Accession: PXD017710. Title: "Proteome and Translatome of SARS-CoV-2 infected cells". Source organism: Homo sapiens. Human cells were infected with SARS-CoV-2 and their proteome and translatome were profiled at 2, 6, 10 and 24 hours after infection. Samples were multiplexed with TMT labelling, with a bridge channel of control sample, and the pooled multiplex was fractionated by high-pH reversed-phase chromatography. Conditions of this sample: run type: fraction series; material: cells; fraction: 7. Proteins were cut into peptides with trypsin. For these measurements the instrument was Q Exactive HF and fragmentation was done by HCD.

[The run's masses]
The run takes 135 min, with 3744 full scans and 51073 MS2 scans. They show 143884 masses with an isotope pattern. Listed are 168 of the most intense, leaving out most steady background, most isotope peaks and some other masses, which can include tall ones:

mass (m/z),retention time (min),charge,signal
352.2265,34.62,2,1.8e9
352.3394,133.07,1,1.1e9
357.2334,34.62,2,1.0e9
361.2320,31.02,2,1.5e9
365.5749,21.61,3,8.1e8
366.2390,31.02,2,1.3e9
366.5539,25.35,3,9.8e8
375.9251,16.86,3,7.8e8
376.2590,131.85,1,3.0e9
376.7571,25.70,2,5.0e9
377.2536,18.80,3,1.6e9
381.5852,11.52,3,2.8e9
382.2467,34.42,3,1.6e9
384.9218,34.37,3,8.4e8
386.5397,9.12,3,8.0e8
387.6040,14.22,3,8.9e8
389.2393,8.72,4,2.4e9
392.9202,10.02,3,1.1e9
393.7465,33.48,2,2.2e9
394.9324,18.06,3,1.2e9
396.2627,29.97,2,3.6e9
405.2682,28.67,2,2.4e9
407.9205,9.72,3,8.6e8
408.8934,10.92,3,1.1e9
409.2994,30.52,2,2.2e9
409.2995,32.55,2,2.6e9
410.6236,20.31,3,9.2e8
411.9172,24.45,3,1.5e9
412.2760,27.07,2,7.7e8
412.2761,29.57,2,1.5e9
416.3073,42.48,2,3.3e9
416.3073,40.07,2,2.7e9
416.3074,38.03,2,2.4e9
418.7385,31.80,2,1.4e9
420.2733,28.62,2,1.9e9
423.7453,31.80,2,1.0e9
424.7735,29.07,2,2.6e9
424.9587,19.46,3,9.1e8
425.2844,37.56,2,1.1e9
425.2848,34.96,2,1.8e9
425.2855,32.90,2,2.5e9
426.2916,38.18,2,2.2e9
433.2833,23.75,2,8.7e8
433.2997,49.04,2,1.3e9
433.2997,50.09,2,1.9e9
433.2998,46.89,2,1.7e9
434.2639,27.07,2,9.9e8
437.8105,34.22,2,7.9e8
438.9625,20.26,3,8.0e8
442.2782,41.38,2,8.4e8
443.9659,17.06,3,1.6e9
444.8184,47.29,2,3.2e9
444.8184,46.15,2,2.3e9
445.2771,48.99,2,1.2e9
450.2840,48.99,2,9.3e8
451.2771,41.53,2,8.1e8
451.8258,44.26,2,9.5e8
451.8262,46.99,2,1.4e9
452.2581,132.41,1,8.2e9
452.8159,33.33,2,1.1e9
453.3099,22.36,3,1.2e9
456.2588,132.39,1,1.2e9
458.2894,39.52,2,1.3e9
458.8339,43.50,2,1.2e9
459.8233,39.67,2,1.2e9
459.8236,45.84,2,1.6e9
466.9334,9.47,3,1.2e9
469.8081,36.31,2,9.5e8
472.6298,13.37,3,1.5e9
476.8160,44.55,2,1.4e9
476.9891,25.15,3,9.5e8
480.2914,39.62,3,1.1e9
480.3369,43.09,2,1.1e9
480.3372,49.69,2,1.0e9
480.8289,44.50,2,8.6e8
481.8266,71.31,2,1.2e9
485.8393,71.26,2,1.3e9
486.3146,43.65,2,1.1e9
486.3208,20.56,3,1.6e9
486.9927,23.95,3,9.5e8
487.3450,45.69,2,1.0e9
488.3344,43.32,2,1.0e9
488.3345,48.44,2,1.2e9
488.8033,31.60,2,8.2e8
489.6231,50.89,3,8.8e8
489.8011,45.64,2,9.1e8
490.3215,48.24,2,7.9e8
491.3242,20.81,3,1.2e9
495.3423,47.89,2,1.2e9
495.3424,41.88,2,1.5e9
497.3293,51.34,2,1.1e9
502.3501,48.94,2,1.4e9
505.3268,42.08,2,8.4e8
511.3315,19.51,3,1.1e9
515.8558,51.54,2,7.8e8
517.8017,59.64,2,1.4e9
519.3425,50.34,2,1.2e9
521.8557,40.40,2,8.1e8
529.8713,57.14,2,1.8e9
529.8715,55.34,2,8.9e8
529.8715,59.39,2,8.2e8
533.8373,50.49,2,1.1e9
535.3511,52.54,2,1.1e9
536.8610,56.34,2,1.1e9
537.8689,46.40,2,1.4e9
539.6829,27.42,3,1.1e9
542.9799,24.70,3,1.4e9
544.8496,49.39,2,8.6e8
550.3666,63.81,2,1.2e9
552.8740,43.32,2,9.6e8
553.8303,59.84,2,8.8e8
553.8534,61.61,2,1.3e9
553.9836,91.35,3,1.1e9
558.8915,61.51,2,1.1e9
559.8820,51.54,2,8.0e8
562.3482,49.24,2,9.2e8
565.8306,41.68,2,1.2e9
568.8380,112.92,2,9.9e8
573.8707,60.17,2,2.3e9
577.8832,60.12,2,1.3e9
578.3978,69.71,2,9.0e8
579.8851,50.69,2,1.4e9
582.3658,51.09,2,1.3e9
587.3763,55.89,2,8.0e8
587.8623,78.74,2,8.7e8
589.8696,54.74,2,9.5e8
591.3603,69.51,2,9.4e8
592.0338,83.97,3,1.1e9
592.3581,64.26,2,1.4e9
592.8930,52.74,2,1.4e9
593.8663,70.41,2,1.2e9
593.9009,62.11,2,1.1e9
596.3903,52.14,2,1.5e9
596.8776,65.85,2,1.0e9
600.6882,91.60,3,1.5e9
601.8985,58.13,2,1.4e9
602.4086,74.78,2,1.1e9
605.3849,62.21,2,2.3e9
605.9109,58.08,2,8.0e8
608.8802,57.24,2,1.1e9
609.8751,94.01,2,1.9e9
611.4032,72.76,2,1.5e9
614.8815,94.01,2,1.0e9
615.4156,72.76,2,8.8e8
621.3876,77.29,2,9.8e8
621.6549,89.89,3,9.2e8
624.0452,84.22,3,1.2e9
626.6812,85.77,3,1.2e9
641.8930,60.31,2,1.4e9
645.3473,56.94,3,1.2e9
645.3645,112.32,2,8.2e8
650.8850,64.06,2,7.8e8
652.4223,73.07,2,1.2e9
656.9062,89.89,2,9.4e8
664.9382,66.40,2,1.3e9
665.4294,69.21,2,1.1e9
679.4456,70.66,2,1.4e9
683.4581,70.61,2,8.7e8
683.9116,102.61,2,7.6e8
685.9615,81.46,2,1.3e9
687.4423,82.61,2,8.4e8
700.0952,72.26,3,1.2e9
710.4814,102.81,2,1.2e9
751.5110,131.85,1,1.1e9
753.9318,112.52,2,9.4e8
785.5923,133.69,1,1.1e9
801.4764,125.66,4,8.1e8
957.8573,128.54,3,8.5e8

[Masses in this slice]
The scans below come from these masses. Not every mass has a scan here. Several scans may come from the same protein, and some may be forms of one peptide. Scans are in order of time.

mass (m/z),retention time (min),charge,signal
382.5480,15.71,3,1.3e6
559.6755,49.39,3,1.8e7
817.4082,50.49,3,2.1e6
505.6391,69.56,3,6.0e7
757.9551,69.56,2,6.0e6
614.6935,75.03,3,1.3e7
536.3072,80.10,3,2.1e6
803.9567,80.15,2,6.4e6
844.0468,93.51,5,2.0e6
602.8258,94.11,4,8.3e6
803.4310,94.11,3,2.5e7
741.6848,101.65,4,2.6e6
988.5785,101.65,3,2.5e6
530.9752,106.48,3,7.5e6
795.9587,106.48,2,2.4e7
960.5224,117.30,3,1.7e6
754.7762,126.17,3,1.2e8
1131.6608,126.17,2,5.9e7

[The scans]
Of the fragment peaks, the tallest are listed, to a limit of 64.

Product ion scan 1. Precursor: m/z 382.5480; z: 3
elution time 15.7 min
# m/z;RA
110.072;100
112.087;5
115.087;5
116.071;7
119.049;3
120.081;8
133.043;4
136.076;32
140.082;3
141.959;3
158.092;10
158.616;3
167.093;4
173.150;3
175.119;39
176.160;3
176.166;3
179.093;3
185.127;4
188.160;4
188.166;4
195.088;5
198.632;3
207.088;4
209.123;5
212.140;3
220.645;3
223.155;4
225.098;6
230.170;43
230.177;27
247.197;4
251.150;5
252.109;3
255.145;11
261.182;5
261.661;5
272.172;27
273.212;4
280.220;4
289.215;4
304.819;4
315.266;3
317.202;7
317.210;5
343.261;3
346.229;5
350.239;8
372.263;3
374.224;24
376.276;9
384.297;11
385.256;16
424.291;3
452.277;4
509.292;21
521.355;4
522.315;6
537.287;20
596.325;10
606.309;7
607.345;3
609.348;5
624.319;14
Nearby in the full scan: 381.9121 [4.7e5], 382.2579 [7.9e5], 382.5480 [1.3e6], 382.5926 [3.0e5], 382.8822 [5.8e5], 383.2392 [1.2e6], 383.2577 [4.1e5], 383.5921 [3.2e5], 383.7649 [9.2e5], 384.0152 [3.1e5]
Annotated peaks: 175.119 y1; 272.172 y2; 385.256 y3; 522.315 y4; 261.661 y4++; 609.348 y5; 317.202 b1; 374.224 b2; 537.287 b3; 624.319 b4; 158.092 y1-NH3; 255.145 y2-NH3; 606.309 b4-H2O; 346.229 a2; 509.292 a3; 596.325 a4; 207.088 internal SH-H2O; 223.155 internal HL-CO; 225.098 internal SH; 251.150 internal HL; 110.072 H immonium; 112.087 R-NH3 immonium; 136.076 Y immonium; 230.170 cleaved tag
Peptide call: [TMT6plex]-SGYSHLPR
Match probability: 99%

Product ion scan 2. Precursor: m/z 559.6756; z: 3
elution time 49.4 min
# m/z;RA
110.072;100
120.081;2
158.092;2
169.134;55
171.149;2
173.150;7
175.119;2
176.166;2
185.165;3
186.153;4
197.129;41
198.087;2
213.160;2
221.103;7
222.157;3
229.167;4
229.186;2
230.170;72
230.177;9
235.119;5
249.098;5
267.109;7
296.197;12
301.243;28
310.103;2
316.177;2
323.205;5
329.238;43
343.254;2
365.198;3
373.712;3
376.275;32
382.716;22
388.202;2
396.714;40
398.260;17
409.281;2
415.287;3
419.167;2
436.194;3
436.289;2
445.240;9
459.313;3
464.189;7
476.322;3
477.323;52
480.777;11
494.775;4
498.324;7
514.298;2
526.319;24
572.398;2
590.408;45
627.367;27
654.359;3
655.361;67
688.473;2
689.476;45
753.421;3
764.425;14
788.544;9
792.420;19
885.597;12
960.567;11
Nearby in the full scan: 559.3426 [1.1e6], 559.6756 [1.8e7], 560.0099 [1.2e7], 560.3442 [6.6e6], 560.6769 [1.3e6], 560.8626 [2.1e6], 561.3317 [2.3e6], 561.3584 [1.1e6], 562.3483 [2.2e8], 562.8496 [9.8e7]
Annotated peaks: 376.275 y1; 477.323 y2; 590.408 y3; 689.476 y4; 788.544 y5; 885.597 y6; 329.238 b1; 398.260 b2; 526.319 b3; 655.361 b4; 792.420 b5; 396.714 b5++; 445.240 b6++; 494.775 b7++; 459.313 y2-H2O; 572.398 y3-H2O; 388.202 b5-NH3++; 301.243 a1; 498.324 a3; 627.367 a4; 764.425 a5; 169.134 internal PV-CO; 185.165 internal VL-CO; 197.129 internal PV; 198.087 internal S[Dehydrated]Q; 213.160 internal VL; 235.119 internal HP; 249.098 internal EH-H2O; 267.109 internal EH; 296.197 internal PVV; 409.281 internal PVVL; 464.189 internal S[Dehydrated]QEH; 110.072 H immonium; 230.170 cleaved tag
Peptide call: [TMT6plex]-VS[Dehydrated]QEHPVVLTK[TMT6plex]
Match probability: 90%

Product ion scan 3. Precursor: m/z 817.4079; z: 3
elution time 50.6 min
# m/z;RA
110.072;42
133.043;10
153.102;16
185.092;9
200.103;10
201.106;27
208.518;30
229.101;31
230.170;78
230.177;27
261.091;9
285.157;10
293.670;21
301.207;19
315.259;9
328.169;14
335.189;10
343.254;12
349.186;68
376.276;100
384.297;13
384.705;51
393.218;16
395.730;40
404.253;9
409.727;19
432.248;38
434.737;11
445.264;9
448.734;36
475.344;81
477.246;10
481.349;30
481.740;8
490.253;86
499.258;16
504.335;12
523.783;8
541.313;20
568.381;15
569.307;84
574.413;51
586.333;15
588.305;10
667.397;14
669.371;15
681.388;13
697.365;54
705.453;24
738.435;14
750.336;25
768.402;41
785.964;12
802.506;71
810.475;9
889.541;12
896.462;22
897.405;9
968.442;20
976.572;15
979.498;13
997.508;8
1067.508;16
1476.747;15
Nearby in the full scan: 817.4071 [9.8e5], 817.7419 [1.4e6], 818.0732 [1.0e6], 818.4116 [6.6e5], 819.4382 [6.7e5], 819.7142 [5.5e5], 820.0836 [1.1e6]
Annotated peaks: 376.276 y1; 475.344 y2; 574.413 y3; 705.453 y4; 802.506 y5; 889.541 y6; 976.572 y7; 301.207 b1; 432.248 b2; 569.307 b3; 285.157 b3++; 697.365 b4; 349.186 b4++; 768.402 b5; 384.705 b5++; 896.462 b6; 448.734 b6++; 997.508 b7; 499.258 b7++; 588.305 y9-H2O++; 979.498 b7-H2O; 490.253 b7-H2O++; 404.253 a2; 541.313 a3; 669.371 a4; 185.092 internal SP; 200.103 internal QA; 201.106 internal PM-CO; 229.101 internal PM; 261.091 internal ME; 328.169 internal PMV; 110.072 H immonium; 133.043 C(cam) immonium; 230.170 cleaved tag
Peptide call: [TMT6plex]-AMHQAQTMEGC[Carbamidomethyl]SSPMVVK[TMT6plex]
Match probability: 99%

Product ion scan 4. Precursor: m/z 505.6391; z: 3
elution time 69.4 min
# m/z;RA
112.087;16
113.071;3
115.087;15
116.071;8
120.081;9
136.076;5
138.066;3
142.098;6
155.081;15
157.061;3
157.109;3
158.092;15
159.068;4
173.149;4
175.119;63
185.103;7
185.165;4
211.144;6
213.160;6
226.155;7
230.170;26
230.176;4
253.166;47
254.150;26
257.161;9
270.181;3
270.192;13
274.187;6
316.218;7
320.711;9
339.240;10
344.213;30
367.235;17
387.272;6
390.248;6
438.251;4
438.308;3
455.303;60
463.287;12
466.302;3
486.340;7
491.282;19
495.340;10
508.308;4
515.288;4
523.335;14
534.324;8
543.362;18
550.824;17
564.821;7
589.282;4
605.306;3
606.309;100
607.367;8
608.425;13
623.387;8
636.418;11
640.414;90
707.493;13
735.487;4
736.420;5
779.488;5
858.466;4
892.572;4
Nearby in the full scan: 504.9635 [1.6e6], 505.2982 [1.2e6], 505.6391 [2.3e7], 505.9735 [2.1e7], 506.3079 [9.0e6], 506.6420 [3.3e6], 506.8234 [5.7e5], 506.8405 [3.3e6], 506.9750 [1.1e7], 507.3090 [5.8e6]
Annotated peaks: 175.119 y1; 274.187 y2; 387.272 y3; 486.340 y4; 543.362 y5; 640.414 y6; 320.711 y6++; 455.303 y8++; 344.213 b1; 491.282 b2; 606.309 b3; 438.251 b5++; 515.288 b7++; 564.821 b8++; 157.109 y1-H2O; 158.092 y1-NH3; 257.161 y2-NH3; 623.387 y6-NH3; 779.488 y7-NH3; 390.248 y7-NH3++; 892.572 y8-NH3; 589.282 b3-NH3; 858.466 b5-NH3; 316.218 a1; 463.287 a2; 155.081 internal PG; 185.165 internal VI-CO; 213.160 internal VI; 254.150 internal PGV; 270.181 internal GVI; 270.192 internal LR; 367.235 internal PGVI; 466.302 internal PGVIV; 112.087 R-NH3 immonium; 120.081 F immonium; 230.170 cleaved tag
Peptide call: [TMT6plex]-NFDLRPGVIVR
Match probability: 99%

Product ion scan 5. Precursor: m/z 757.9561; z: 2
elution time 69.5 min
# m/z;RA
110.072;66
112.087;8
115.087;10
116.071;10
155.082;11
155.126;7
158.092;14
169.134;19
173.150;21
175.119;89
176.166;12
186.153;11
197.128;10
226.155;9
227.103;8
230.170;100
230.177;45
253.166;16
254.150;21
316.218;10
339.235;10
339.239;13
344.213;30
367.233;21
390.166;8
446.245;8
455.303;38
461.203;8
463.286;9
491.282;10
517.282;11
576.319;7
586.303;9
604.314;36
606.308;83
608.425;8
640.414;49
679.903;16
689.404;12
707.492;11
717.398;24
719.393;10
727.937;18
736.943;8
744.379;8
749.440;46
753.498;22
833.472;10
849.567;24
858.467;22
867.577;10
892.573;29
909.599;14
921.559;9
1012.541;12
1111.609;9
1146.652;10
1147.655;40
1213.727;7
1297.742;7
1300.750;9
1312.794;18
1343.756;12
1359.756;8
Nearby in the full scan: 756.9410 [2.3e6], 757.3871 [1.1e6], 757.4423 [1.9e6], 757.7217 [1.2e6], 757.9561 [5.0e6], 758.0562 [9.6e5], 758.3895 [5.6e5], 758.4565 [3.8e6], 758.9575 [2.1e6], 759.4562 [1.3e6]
Same neutral mass as scan 4, in a different charge state and at about the same time. Shared peaks include that scan's b1, b2, b3, y1, y6 and y8++.
Annotated peaks: 175.119 y1; 640.414 y6; 909.599 y8; 455.303 y8++; 344.213 b1; 491.282 b2; 606.308 b3; 719.393 b4; 158.092 y1-NH3; 892.573 y8-NH3; 858.467 b5-NH3; 1012.541 b7-NH3; 1111.609 b8-NH3; 316.218 a1; 463.286 a2; 749.440 precursor-NH3++; 254.150 internal PGV; 367.233 internal PGVI; 112.087 R-NH3 immonium; 230.170 cleaved tag
Peptide call: [TMT6plex]-NFDLRPGVIVR
Match probability: 99%

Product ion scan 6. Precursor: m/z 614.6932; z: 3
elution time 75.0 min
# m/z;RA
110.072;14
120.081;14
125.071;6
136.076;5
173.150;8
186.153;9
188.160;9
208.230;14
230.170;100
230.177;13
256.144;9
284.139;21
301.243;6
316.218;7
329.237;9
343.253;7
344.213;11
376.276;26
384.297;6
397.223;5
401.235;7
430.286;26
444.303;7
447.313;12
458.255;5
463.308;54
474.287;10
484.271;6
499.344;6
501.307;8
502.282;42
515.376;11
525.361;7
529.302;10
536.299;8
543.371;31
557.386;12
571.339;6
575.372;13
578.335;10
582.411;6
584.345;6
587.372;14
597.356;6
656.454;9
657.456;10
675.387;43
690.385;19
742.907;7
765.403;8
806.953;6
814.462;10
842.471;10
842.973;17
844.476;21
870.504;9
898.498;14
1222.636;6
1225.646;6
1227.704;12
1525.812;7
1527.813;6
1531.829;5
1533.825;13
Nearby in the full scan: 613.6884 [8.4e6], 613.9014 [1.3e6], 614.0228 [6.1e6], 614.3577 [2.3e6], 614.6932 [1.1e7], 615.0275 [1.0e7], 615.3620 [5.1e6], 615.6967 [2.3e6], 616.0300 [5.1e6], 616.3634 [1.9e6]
Annotated peaks: 376.276 y1; 463.308 y2; 578.335 y3; 675.387 y4; 1227.704 y8; 344.213 b1; 401.235 b2; 502.282 b3; 898.498 b6; 584.345 b8++; 690.385 b10++; 814.462 y5-NH3; 484.271 b3-H2O; 597.356 b4-H2O; 316.218 a1; 474.287 a3; 870.504 a6; 397.223 internal LPW; 765.403 internal PWLRPD; 230.170 cleaved tag
Peptide call: [TMT6plex]-NGTLPWLRPDSK[TMT6plex]
Match probability: 99%

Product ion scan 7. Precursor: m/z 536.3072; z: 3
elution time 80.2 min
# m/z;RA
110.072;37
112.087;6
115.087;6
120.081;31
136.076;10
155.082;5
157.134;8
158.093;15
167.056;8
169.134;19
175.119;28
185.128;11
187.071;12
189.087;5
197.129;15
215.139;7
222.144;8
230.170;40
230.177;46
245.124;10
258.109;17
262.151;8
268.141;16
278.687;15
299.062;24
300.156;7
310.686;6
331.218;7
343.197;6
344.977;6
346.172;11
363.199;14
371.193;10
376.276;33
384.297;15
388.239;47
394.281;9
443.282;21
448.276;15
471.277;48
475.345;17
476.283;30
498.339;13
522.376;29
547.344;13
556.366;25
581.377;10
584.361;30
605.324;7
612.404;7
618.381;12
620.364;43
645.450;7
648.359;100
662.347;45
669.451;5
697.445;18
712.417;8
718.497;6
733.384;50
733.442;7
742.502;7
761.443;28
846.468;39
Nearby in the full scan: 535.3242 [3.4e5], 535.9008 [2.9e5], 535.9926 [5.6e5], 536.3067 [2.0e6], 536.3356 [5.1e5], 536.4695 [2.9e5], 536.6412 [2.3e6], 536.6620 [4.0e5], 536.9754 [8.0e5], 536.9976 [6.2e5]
Annotated peaks: 175.119 y1; 262.151 y2; 363.199 y3; 476.283 y4; 605.324 y5; 662.347 y6; 733.384 y7; 846.468 y8; 331.218 b1; 388.239 b2; 648.359 b4; 761.443 b5; 158.093 y1-NH3; 245.124 y2-NH3; 346.172 y3-NH3; 471.277 y9-H2O++; 584.361 b4-CH4SO; 697.445 b5-CH4SO; 620.364 a4; 157.134 internal LA-CO; 185.128 internal LA; 187.071 internal GE; 189.087 internal TS; 197.129 internal IT-H2O; 215.139 internal IT; 258.109 internal AGE; 300.156 internal GEI; 371.193 internal LAGE; 112.087 R-NH3 immonium; 230.170 cleaved tag
Peptide call: [TMT6plex]-TGM[Oxidation]ILLAGEITSR
Match probability: 99%

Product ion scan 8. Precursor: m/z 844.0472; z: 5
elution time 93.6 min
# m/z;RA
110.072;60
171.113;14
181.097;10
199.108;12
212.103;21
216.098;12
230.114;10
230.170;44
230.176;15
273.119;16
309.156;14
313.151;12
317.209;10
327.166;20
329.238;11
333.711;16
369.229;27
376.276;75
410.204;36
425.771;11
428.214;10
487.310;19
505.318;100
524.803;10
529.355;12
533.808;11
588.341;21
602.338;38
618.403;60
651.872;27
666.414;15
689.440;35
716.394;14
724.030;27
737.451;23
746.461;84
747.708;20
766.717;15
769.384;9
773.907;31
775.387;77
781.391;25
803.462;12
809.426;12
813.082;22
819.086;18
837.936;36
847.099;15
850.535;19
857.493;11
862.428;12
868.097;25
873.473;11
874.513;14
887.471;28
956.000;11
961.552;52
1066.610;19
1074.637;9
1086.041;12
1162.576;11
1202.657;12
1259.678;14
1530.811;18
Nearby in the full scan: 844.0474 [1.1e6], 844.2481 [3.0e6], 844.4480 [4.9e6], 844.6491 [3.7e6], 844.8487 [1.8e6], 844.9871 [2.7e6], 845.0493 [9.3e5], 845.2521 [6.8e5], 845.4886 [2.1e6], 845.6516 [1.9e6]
Annotated peaks: 376.276 y1; 505.318 y2; 618.403 y3; 689.440 y4; 746.461 y5; 874.513 y6; 961.552 y7; 1074.637 y8; 588.341 y9++; 329.238 b1; 529.355 b3; 666.414 b4; 333.711 b4++; 737.451 b5; 369.229 b5++; 850.535 b6; 425.771 b6++; 1066.610 b8; 533.808 b8++; 602.338 b9++; 651.872 b10++; 716.394 b11++; 773.907 b12++; 809.426 b13++; 837.936 b14++; 887.471 b15++; 956.000 b16++; 724.030 b19+++; 747.708 b20+++; 781.391 b21+++; 819.086 b22+++; 868.097 b23+++; 487.310 y2-H2O; 857.493 y6-NH3; 524.803 b8-H2O++; 1162.576 b21-H2O++; 171.113 internal PT-CO; 181.097 internal PT-H2O; 199.108 internal PT; 212.103 internal TQ-H2O; 216.098 internal SQ; 230.114 internal TQ; 273.119 internal SQG; 309.156 internal PTQ-H2O; 327.166 internal PTQ; 428.214 internal PTQT; 110.072 H immonium; 230.170 cleaved tag
Peptide call: [TMT6plex]-VISHAISEHVEDAGVHSGDATLM[Oxidation]LPTQTISQGAIEK[TMT6plex]
Match probability: 99%

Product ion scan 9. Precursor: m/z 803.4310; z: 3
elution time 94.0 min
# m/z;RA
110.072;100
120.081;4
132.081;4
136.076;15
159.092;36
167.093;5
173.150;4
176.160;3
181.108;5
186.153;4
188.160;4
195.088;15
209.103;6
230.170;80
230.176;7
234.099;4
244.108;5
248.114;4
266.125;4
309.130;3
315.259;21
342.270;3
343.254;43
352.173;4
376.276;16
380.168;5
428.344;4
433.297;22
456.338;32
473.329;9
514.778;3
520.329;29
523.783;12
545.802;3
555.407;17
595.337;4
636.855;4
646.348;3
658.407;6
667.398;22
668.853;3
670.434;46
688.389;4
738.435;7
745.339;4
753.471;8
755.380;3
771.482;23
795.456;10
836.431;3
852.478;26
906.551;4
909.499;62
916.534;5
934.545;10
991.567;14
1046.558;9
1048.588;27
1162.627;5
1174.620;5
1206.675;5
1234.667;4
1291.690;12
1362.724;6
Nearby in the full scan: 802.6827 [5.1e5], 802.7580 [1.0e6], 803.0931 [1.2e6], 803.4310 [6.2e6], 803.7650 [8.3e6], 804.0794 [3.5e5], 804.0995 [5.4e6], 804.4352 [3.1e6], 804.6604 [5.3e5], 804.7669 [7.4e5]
Annotated peaks: 376.276 y1; 433.297 y2; 520.329 y3; 667.398 y4; 738.435 y5; 795.456 y6; 852.478 y7; 909.499 y8; 1046.558 y9; 523.783 y9++; 1174.620 y11; 343.254 b1; 456.338 b2; 555.407 b3; 670.434 b4; 771.482 b5; 934.545 b6; 991.567 b7; 1048.588 b8; 1234.667 b9; 1291.690 b10; 1362.724 b11; 514.778 y9-H2O++; 753.471 b5-H2O; 916.534 b6-H2O; 315.259 a1; 428.344 a2; 906.551 a6; 1206.675 a9; 167.093 internal HG-CO; 181.108 internal AH-CO; 195.088 internal HG; 209.103 internal AH; 244.108 internal GW; 266.125 internal GAH; 309.130 internal HGGG; 110.072 H immonium; 120.081 F immonium; 136.076 Y immonium; 159.092 W immonium; 230.170 cleaved tag
Peptide call: [TMT6plex]-IIVDTYGGWGAHGGGAFSGK[TMT6plex]
Match probability: 99%

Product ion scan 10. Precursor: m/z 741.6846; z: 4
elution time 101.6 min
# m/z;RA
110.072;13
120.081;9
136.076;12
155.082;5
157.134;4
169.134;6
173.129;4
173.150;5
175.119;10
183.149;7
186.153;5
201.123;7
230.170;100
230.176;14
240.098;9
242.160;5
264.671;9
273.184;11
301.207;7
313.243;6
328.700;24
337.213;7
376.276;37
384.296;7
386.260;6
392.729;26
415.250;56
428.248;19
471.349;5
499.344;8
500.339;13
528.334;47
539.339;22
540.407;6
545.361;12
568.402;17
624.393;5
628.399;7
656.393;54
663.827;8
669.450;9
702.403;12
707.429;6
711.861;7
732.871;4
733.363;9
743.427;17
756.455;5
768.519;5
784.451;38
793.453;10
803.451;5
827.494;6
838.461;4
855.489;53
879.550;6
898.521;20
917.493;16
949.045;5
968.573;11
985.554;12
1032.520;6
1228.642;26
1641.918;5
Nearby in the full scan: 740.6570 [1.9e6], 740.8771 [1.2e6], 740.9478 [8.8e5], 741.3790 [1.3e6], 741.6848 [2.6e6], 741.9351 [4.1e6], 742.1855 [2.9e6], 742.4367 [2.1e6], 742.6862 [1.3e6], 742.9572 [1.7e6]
Annotated peaks: 376.276 y1; 539.339 y2; 702.403 y3; 803.451 y4; 917.493 y5; 1032.520 y6; 1228.642 y8; 793.453 y9++; 898.521 y11++; 949.045 y12++; 301.207 b1; 415.250 b2; 528.334 b3; 656.393 b4; 784.451 b5; 855.489 b6; 968.573 b7; 838.461 b6-NH3; 500.339 a3; 628.399 a4; 756.455 a5; 827.494 a6; 173.129 internal VT-CO; 201.123 internal VT; 471.349 internal LK[TMT6plex]; 568.402 internal PLK[TMT6plex]; 669.450 internal TPLK[TMT6plex]; 879.550 internal PLK[TMT6plex]PVD; 136.076 Y immonium; 230.170 cleaved tag
Peptide call: [TMT6plex]-ANLQQAIVTPLK[TMT6plex]PVDNTYYK[TMT6plex]
Match probability: 99%

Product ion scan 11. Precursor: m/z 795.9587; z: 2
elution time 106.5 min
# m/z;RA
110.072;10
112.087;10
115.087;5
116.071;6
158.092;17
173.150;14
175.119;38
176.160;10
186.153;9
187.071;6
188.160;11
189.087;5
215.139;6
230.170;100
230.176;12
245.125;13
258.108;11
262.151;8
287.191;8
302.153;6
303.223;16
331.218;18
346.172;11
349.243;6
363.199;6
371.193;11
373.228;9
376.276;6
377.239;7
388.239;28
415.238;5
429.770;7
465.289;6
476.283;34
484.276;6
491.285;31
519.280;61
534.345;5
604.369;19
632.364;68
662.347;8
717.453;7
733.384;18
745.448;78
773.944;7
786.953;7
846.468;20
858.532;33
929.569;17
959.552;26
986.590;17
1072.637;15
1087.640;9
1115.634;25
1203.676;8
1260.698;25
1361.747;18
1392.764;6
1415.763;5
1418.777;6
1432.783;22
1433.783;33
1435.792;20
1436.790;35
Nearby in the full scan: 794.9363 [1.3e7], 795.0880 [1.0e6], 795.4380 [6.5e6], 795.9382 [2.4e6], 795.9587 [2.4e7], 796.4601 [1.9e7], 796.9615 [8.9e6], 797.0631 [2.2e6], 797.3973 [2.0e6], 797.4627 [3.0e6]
Relative to scan 7, this peptide measures about 16.00 Da lighter. Recurring here: scan 7's b2, y1, y2, y3, y4, y6, y7 and y8. Moved by the same mass: that scan's b4 to 632.364, b5 to 745.448.
Annotated peaks: 175.119 y1; 262.151 y2; 363.199 y3; 476.283 y4; 662.347 y6; 733.384 y7; 846.468 y8; 959.552 y9; 1072.637 y10; 1203.676 y11; 1260.698 y12; 331.218 b1; 388.239 b2; 519.280 b3; 632.364 b4; 745.448 b5; 858.532 b6; 929.569 b7; 986.590 b8; 1115.634 b9; 158.092 y1-NH3; 245.125 y2-NH3; 346.172 y3-NH3; 303.223 a1; 491.285 a3; 604.369 a4; 717.453 a5; 1087.640 a9; 786.953 precursor-H2O++; 187.071 internal GE; 189.087 internal TS; 215.139 internal IT; 258.108 internal AGE; 302.153 internal GMI; 371.193 internal LAGE; 415.238 internal GMIL; 112.087 R-NH3 immonium; 230.170 cleaved tag
Peptide call: [TMT6plex]-TGMILLAGEITSR
Match probability: 99%

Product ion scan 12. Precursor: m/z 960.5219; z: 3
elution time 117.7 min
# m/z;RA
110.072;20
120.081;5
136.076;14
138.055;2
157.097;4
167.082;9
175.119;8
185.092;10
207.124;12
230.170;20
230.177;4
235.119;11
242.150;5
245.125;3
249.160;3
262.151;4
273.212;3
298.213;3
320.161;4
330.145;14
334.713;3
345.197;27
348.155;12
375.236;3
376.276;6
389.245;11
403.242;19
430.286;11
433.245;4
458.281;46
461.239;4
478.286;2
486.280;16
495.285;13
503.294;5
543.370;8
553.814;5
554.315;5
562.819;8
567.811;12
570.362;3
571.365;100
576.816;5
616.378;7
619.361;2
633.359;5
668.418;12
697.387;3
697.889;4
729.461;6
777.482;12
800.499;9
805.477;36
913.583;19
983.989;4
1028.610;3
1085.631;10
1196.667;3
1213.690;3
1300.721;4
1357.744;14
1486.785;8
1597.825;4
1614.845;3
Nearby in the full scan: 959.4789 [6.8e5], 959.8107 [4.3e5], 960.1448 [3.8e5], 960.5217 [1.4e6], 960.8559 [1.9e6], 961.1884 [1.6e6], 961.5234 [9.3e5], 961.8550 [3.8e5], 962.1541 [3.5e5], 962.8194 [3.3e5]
Annotated peaks: 175.119 y1; 262.151 y2; 375.236 y3; 503.294 y4; 616.378 y5; 729.461 y6; 800.499 y7; 913.583 y8; 1028.610 y9; 1085.631 y10; 1213.690 y11; 1300.721 y12; 1357.744 y13; 1486.785 y14; 1614.845 y15; 345.197 b1; 458.281 b2; 571.365 b3; 668.418 b4; 805.477 b5; 403.242 b5++; 495.285 b7++; 576.816 b8++; 633.359 b9++; 697.387 b10++; 983.989 b16++; 245.125 y2-NH3; 1196.667 y11-NH3; 1597.825 y15-NH3; 486.280 b7-H2O++; 567.811 b8-H2O++; 430.286 a2; 543.370 a3; 777.482 a5; 157.097 internal PS-CO; 167.082 internal PS-H2O; 185.092 internal PS; 207.124 internal PH-CO; 235.119 internal PH; 242.150 internal LQ; 298.213 internal IAL; 330.145 internal PSY-H2O; 348.155 internal PSY; 461.239 internal PSYL; 110.072 H immonium; 136.076 Y immonium; 230.170 cleaved tag; 697.889 b10++ 13C
Peptide call: [TMT6plex]-DIIPHPSYLQEGSQGDIALLQLSR
Match probability: 99%

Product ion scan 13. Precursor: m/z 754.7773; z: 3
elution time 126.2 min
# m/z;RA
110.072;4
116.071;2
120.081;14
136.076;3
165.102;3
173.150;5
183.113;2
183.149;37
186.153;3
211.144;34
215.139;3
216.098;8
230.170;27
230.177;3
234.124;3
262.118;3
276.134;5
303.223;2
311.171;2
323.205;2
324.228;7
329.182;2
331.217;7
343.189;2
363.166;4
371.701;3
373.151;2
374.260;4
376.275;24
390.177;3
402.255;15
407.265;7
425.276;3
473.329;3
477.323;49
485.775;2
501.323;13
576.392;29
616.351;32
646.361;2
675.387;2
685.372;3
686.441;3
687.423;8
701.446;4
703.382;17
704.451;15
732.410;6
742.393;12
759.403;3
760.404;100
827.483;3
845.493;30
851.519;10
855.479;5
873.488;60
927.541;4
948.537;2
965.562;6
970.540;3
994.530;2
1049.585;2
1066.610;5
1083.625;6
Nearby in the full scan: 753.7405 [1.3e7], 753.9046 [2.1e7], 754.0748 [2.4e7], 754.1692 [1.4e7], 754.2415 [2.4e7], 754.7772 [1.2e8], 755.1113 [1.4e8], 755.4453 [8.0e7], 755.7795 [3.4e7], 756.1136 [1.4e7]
Annotated peaks: 376.275 y1; 477.323 y2; 576.392 y3; 704.451 y4; 851.519 y5; 965.562 y6; 1066.610 y7; 331.217 b1; 402.255 b2; 501.323 b3; 616.351 b4; 703.382 b5; 760.404 b6; 873.488 b7; 970.540 b8; 1083.625 b9; 686.441 y4-H2O; 687.423 y4-NH3; 948.537 y6-NH3; 1049.585 y7-NH3; 685.372 b5-H2O; 742.393 b6-H2O; 855.479 b7-H2O; 303.223 a1; 374.260 a2; 473.329 a3; 675.387 a5; 732.410 a6; 845.493 a7; 183.149 internal IP-CO; 211.144 internal IP; 215.139 internal LT; 216.098 internal TN; 234.124 internal NF-CO; 262.118 internal NF; 276.134 internal FQ; 311.171 internal LTN-H2O; 324.228 internal IPL; 329.182 internal LTN; 363.166 internal TNF; 390.177 internal NFQ; 425.276 internal PLLT; 120.081 F immonium; 230.170 cleaved tag
Peptide call: [TMT6plex]-TAVDSGIPLLTNFQVTK[TMT6plex]
Match probability: 99%

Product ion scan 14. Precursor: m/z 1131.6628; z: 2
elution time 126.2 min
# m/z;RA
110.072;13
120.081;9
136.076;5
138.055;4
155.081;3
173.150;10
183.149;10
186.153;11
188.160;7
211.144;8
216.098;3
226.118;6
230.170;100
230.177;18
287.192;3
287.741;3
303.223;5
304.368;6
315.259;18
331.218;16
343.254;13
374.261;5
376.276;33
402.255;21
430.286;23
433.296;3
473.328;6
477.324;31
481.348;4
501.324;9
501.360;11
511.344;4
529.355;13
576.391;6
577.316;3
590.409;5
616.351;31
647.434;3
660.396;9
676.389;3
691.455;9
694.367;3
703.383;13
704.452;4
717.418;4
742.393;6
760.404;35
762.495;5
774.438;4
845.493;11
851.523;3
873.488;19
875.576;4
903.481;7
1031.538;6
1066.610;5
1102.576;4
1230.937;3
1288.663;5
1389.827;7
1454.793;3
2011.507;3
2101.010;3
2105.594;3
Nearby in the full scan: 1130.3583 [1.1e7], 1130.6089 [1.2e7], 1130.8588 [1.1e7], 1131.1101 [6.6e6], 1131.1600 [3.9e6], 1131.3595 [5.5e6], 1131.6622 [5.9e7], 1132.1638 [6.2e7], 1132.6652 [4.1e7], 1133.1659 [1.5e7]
Same neutral mass as scan 13, at another charge and at about the same time. The peaks in common include that scan's b6, b7, y1, y2, y3, y4, y5 and y7.
Annotated peaks: 376.276 y1; 477.324 y2; 576.391 y3; 704.452 y4; 851.523 y5; 1066.610 y7; 1389.827 y10; 331.218 b1; 402.255 b2; 501.324 b3; 616.351 b4; 703.383 b5; 760.404 b6; 873.488 b7; 742.393 b6-H2O; 303.223 a1; 374.261 a2; 473.328 a3; 845.493 a7; 120.081 F immonium; 230.170 cleaved tag
Peptide call: [TMT6plex]-TAVDSGIPLLTNFQVTK[TMT6plex]
Match probability: 99%

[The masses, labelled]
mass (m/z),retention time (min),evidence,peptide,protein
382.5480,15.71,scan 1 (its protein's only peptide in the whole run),[TMT6plex]-SGYSHLPR,RHBDF2 (rests on one peptide)
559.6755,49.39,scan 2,[TMT6plex]-VS[Dehydrated]QEHPVVLTK[TMT6plex],CPS1
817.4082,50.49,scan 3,[TMT6plex]-AMHQAQTMEGC[Carbamidomethyl]SSPMVVK[TMT6plex],CELF1
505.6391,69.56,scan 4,[TMT6plex]-NFDLRPGVIVR,MAT2A (or a close relative)
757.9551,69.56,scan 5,[TMT6plex]-NFDLRPGVIVR,MAT2A (or a close relative)
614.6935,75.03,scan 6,[TMT6plex]-NGTLPWLRPDSK[TMT6plex],MAT2A
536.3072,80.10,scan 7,[TMT6plex]-TGM[Oxidation]ILLAGEITSR,MAT2A
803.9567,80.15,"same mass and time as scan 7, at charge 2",[TMT6plex]-TGM[Oxidation]ILLAGEITSR,MAT2A
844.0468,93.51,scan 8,[TMT6plex]-VISHAISEHVEDAGVHSGDATLM[Oxidation]LPTQTISQGAIEK[TMT6plex],CPS1
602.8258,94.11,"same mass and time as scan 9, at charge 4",[TMT6plex]-IIVDTYGGWGAHGGGAFSGK[TMT6plex],MAT2A (or a close relative)
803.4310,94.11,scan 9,[TMT6plex]-IIVDTYGGWGAHGGGAFSGK[TMT6plex],MAT2A (or a close relative)
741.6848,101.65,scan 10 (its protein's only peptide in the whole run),[TMT6plex]-ANLQQAIVTPLK[TMT6plex]PVDNTYYK[TMT6plex],TPX2 (rests on one peptide)
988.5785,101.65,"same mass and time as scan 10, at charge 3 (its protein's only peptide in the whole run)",[TMT6plex]-ANLQQAIVTPLK[TMT6plex]PVDNTYYK[TMT6plex],TPX2 (rests on one peptide)
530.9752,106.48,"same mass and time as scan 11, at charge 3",[TMT6plex]-TGMILLAGEITSR,MAT2A
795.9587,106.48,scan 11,[TMT6plex]-TGMILLAGEITSR,MAT2A
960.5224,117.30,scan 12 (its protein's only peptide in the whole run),[TMT6plex]-DIIPHPSYLQEGSQGDIALLQLSR,PRSS8 (rests on one peptide)
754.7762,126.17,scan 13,[TMT6plex]-TAVDSGIPLLTNFQVTK[TMT6plex],CPS1
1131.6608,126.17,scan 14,[TMT6plex]-TAVDSGIPLLTNFQVTK[TMT6plex],CPS1

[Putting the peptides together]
- Scans 2, 8, 13 and 14: 3 peptides of Carbamoyl-phosphate synthase [ammonia], mitochondrial (CPS1, P31327). These scans cover residues 1158-1168, 1187-1222 and 1455-1471 of its 1500 residues.
- Scans 4, 5, 6, 7, 9 and 11: 4 peptides of S-adenosylmethionine synthase isoform type-2 (MAT2A, P31153). These scans cover residues 62-74, 170-181, 266-285 and 352-362 of its 395 residues. 2 of the peptides could also come from a close relative.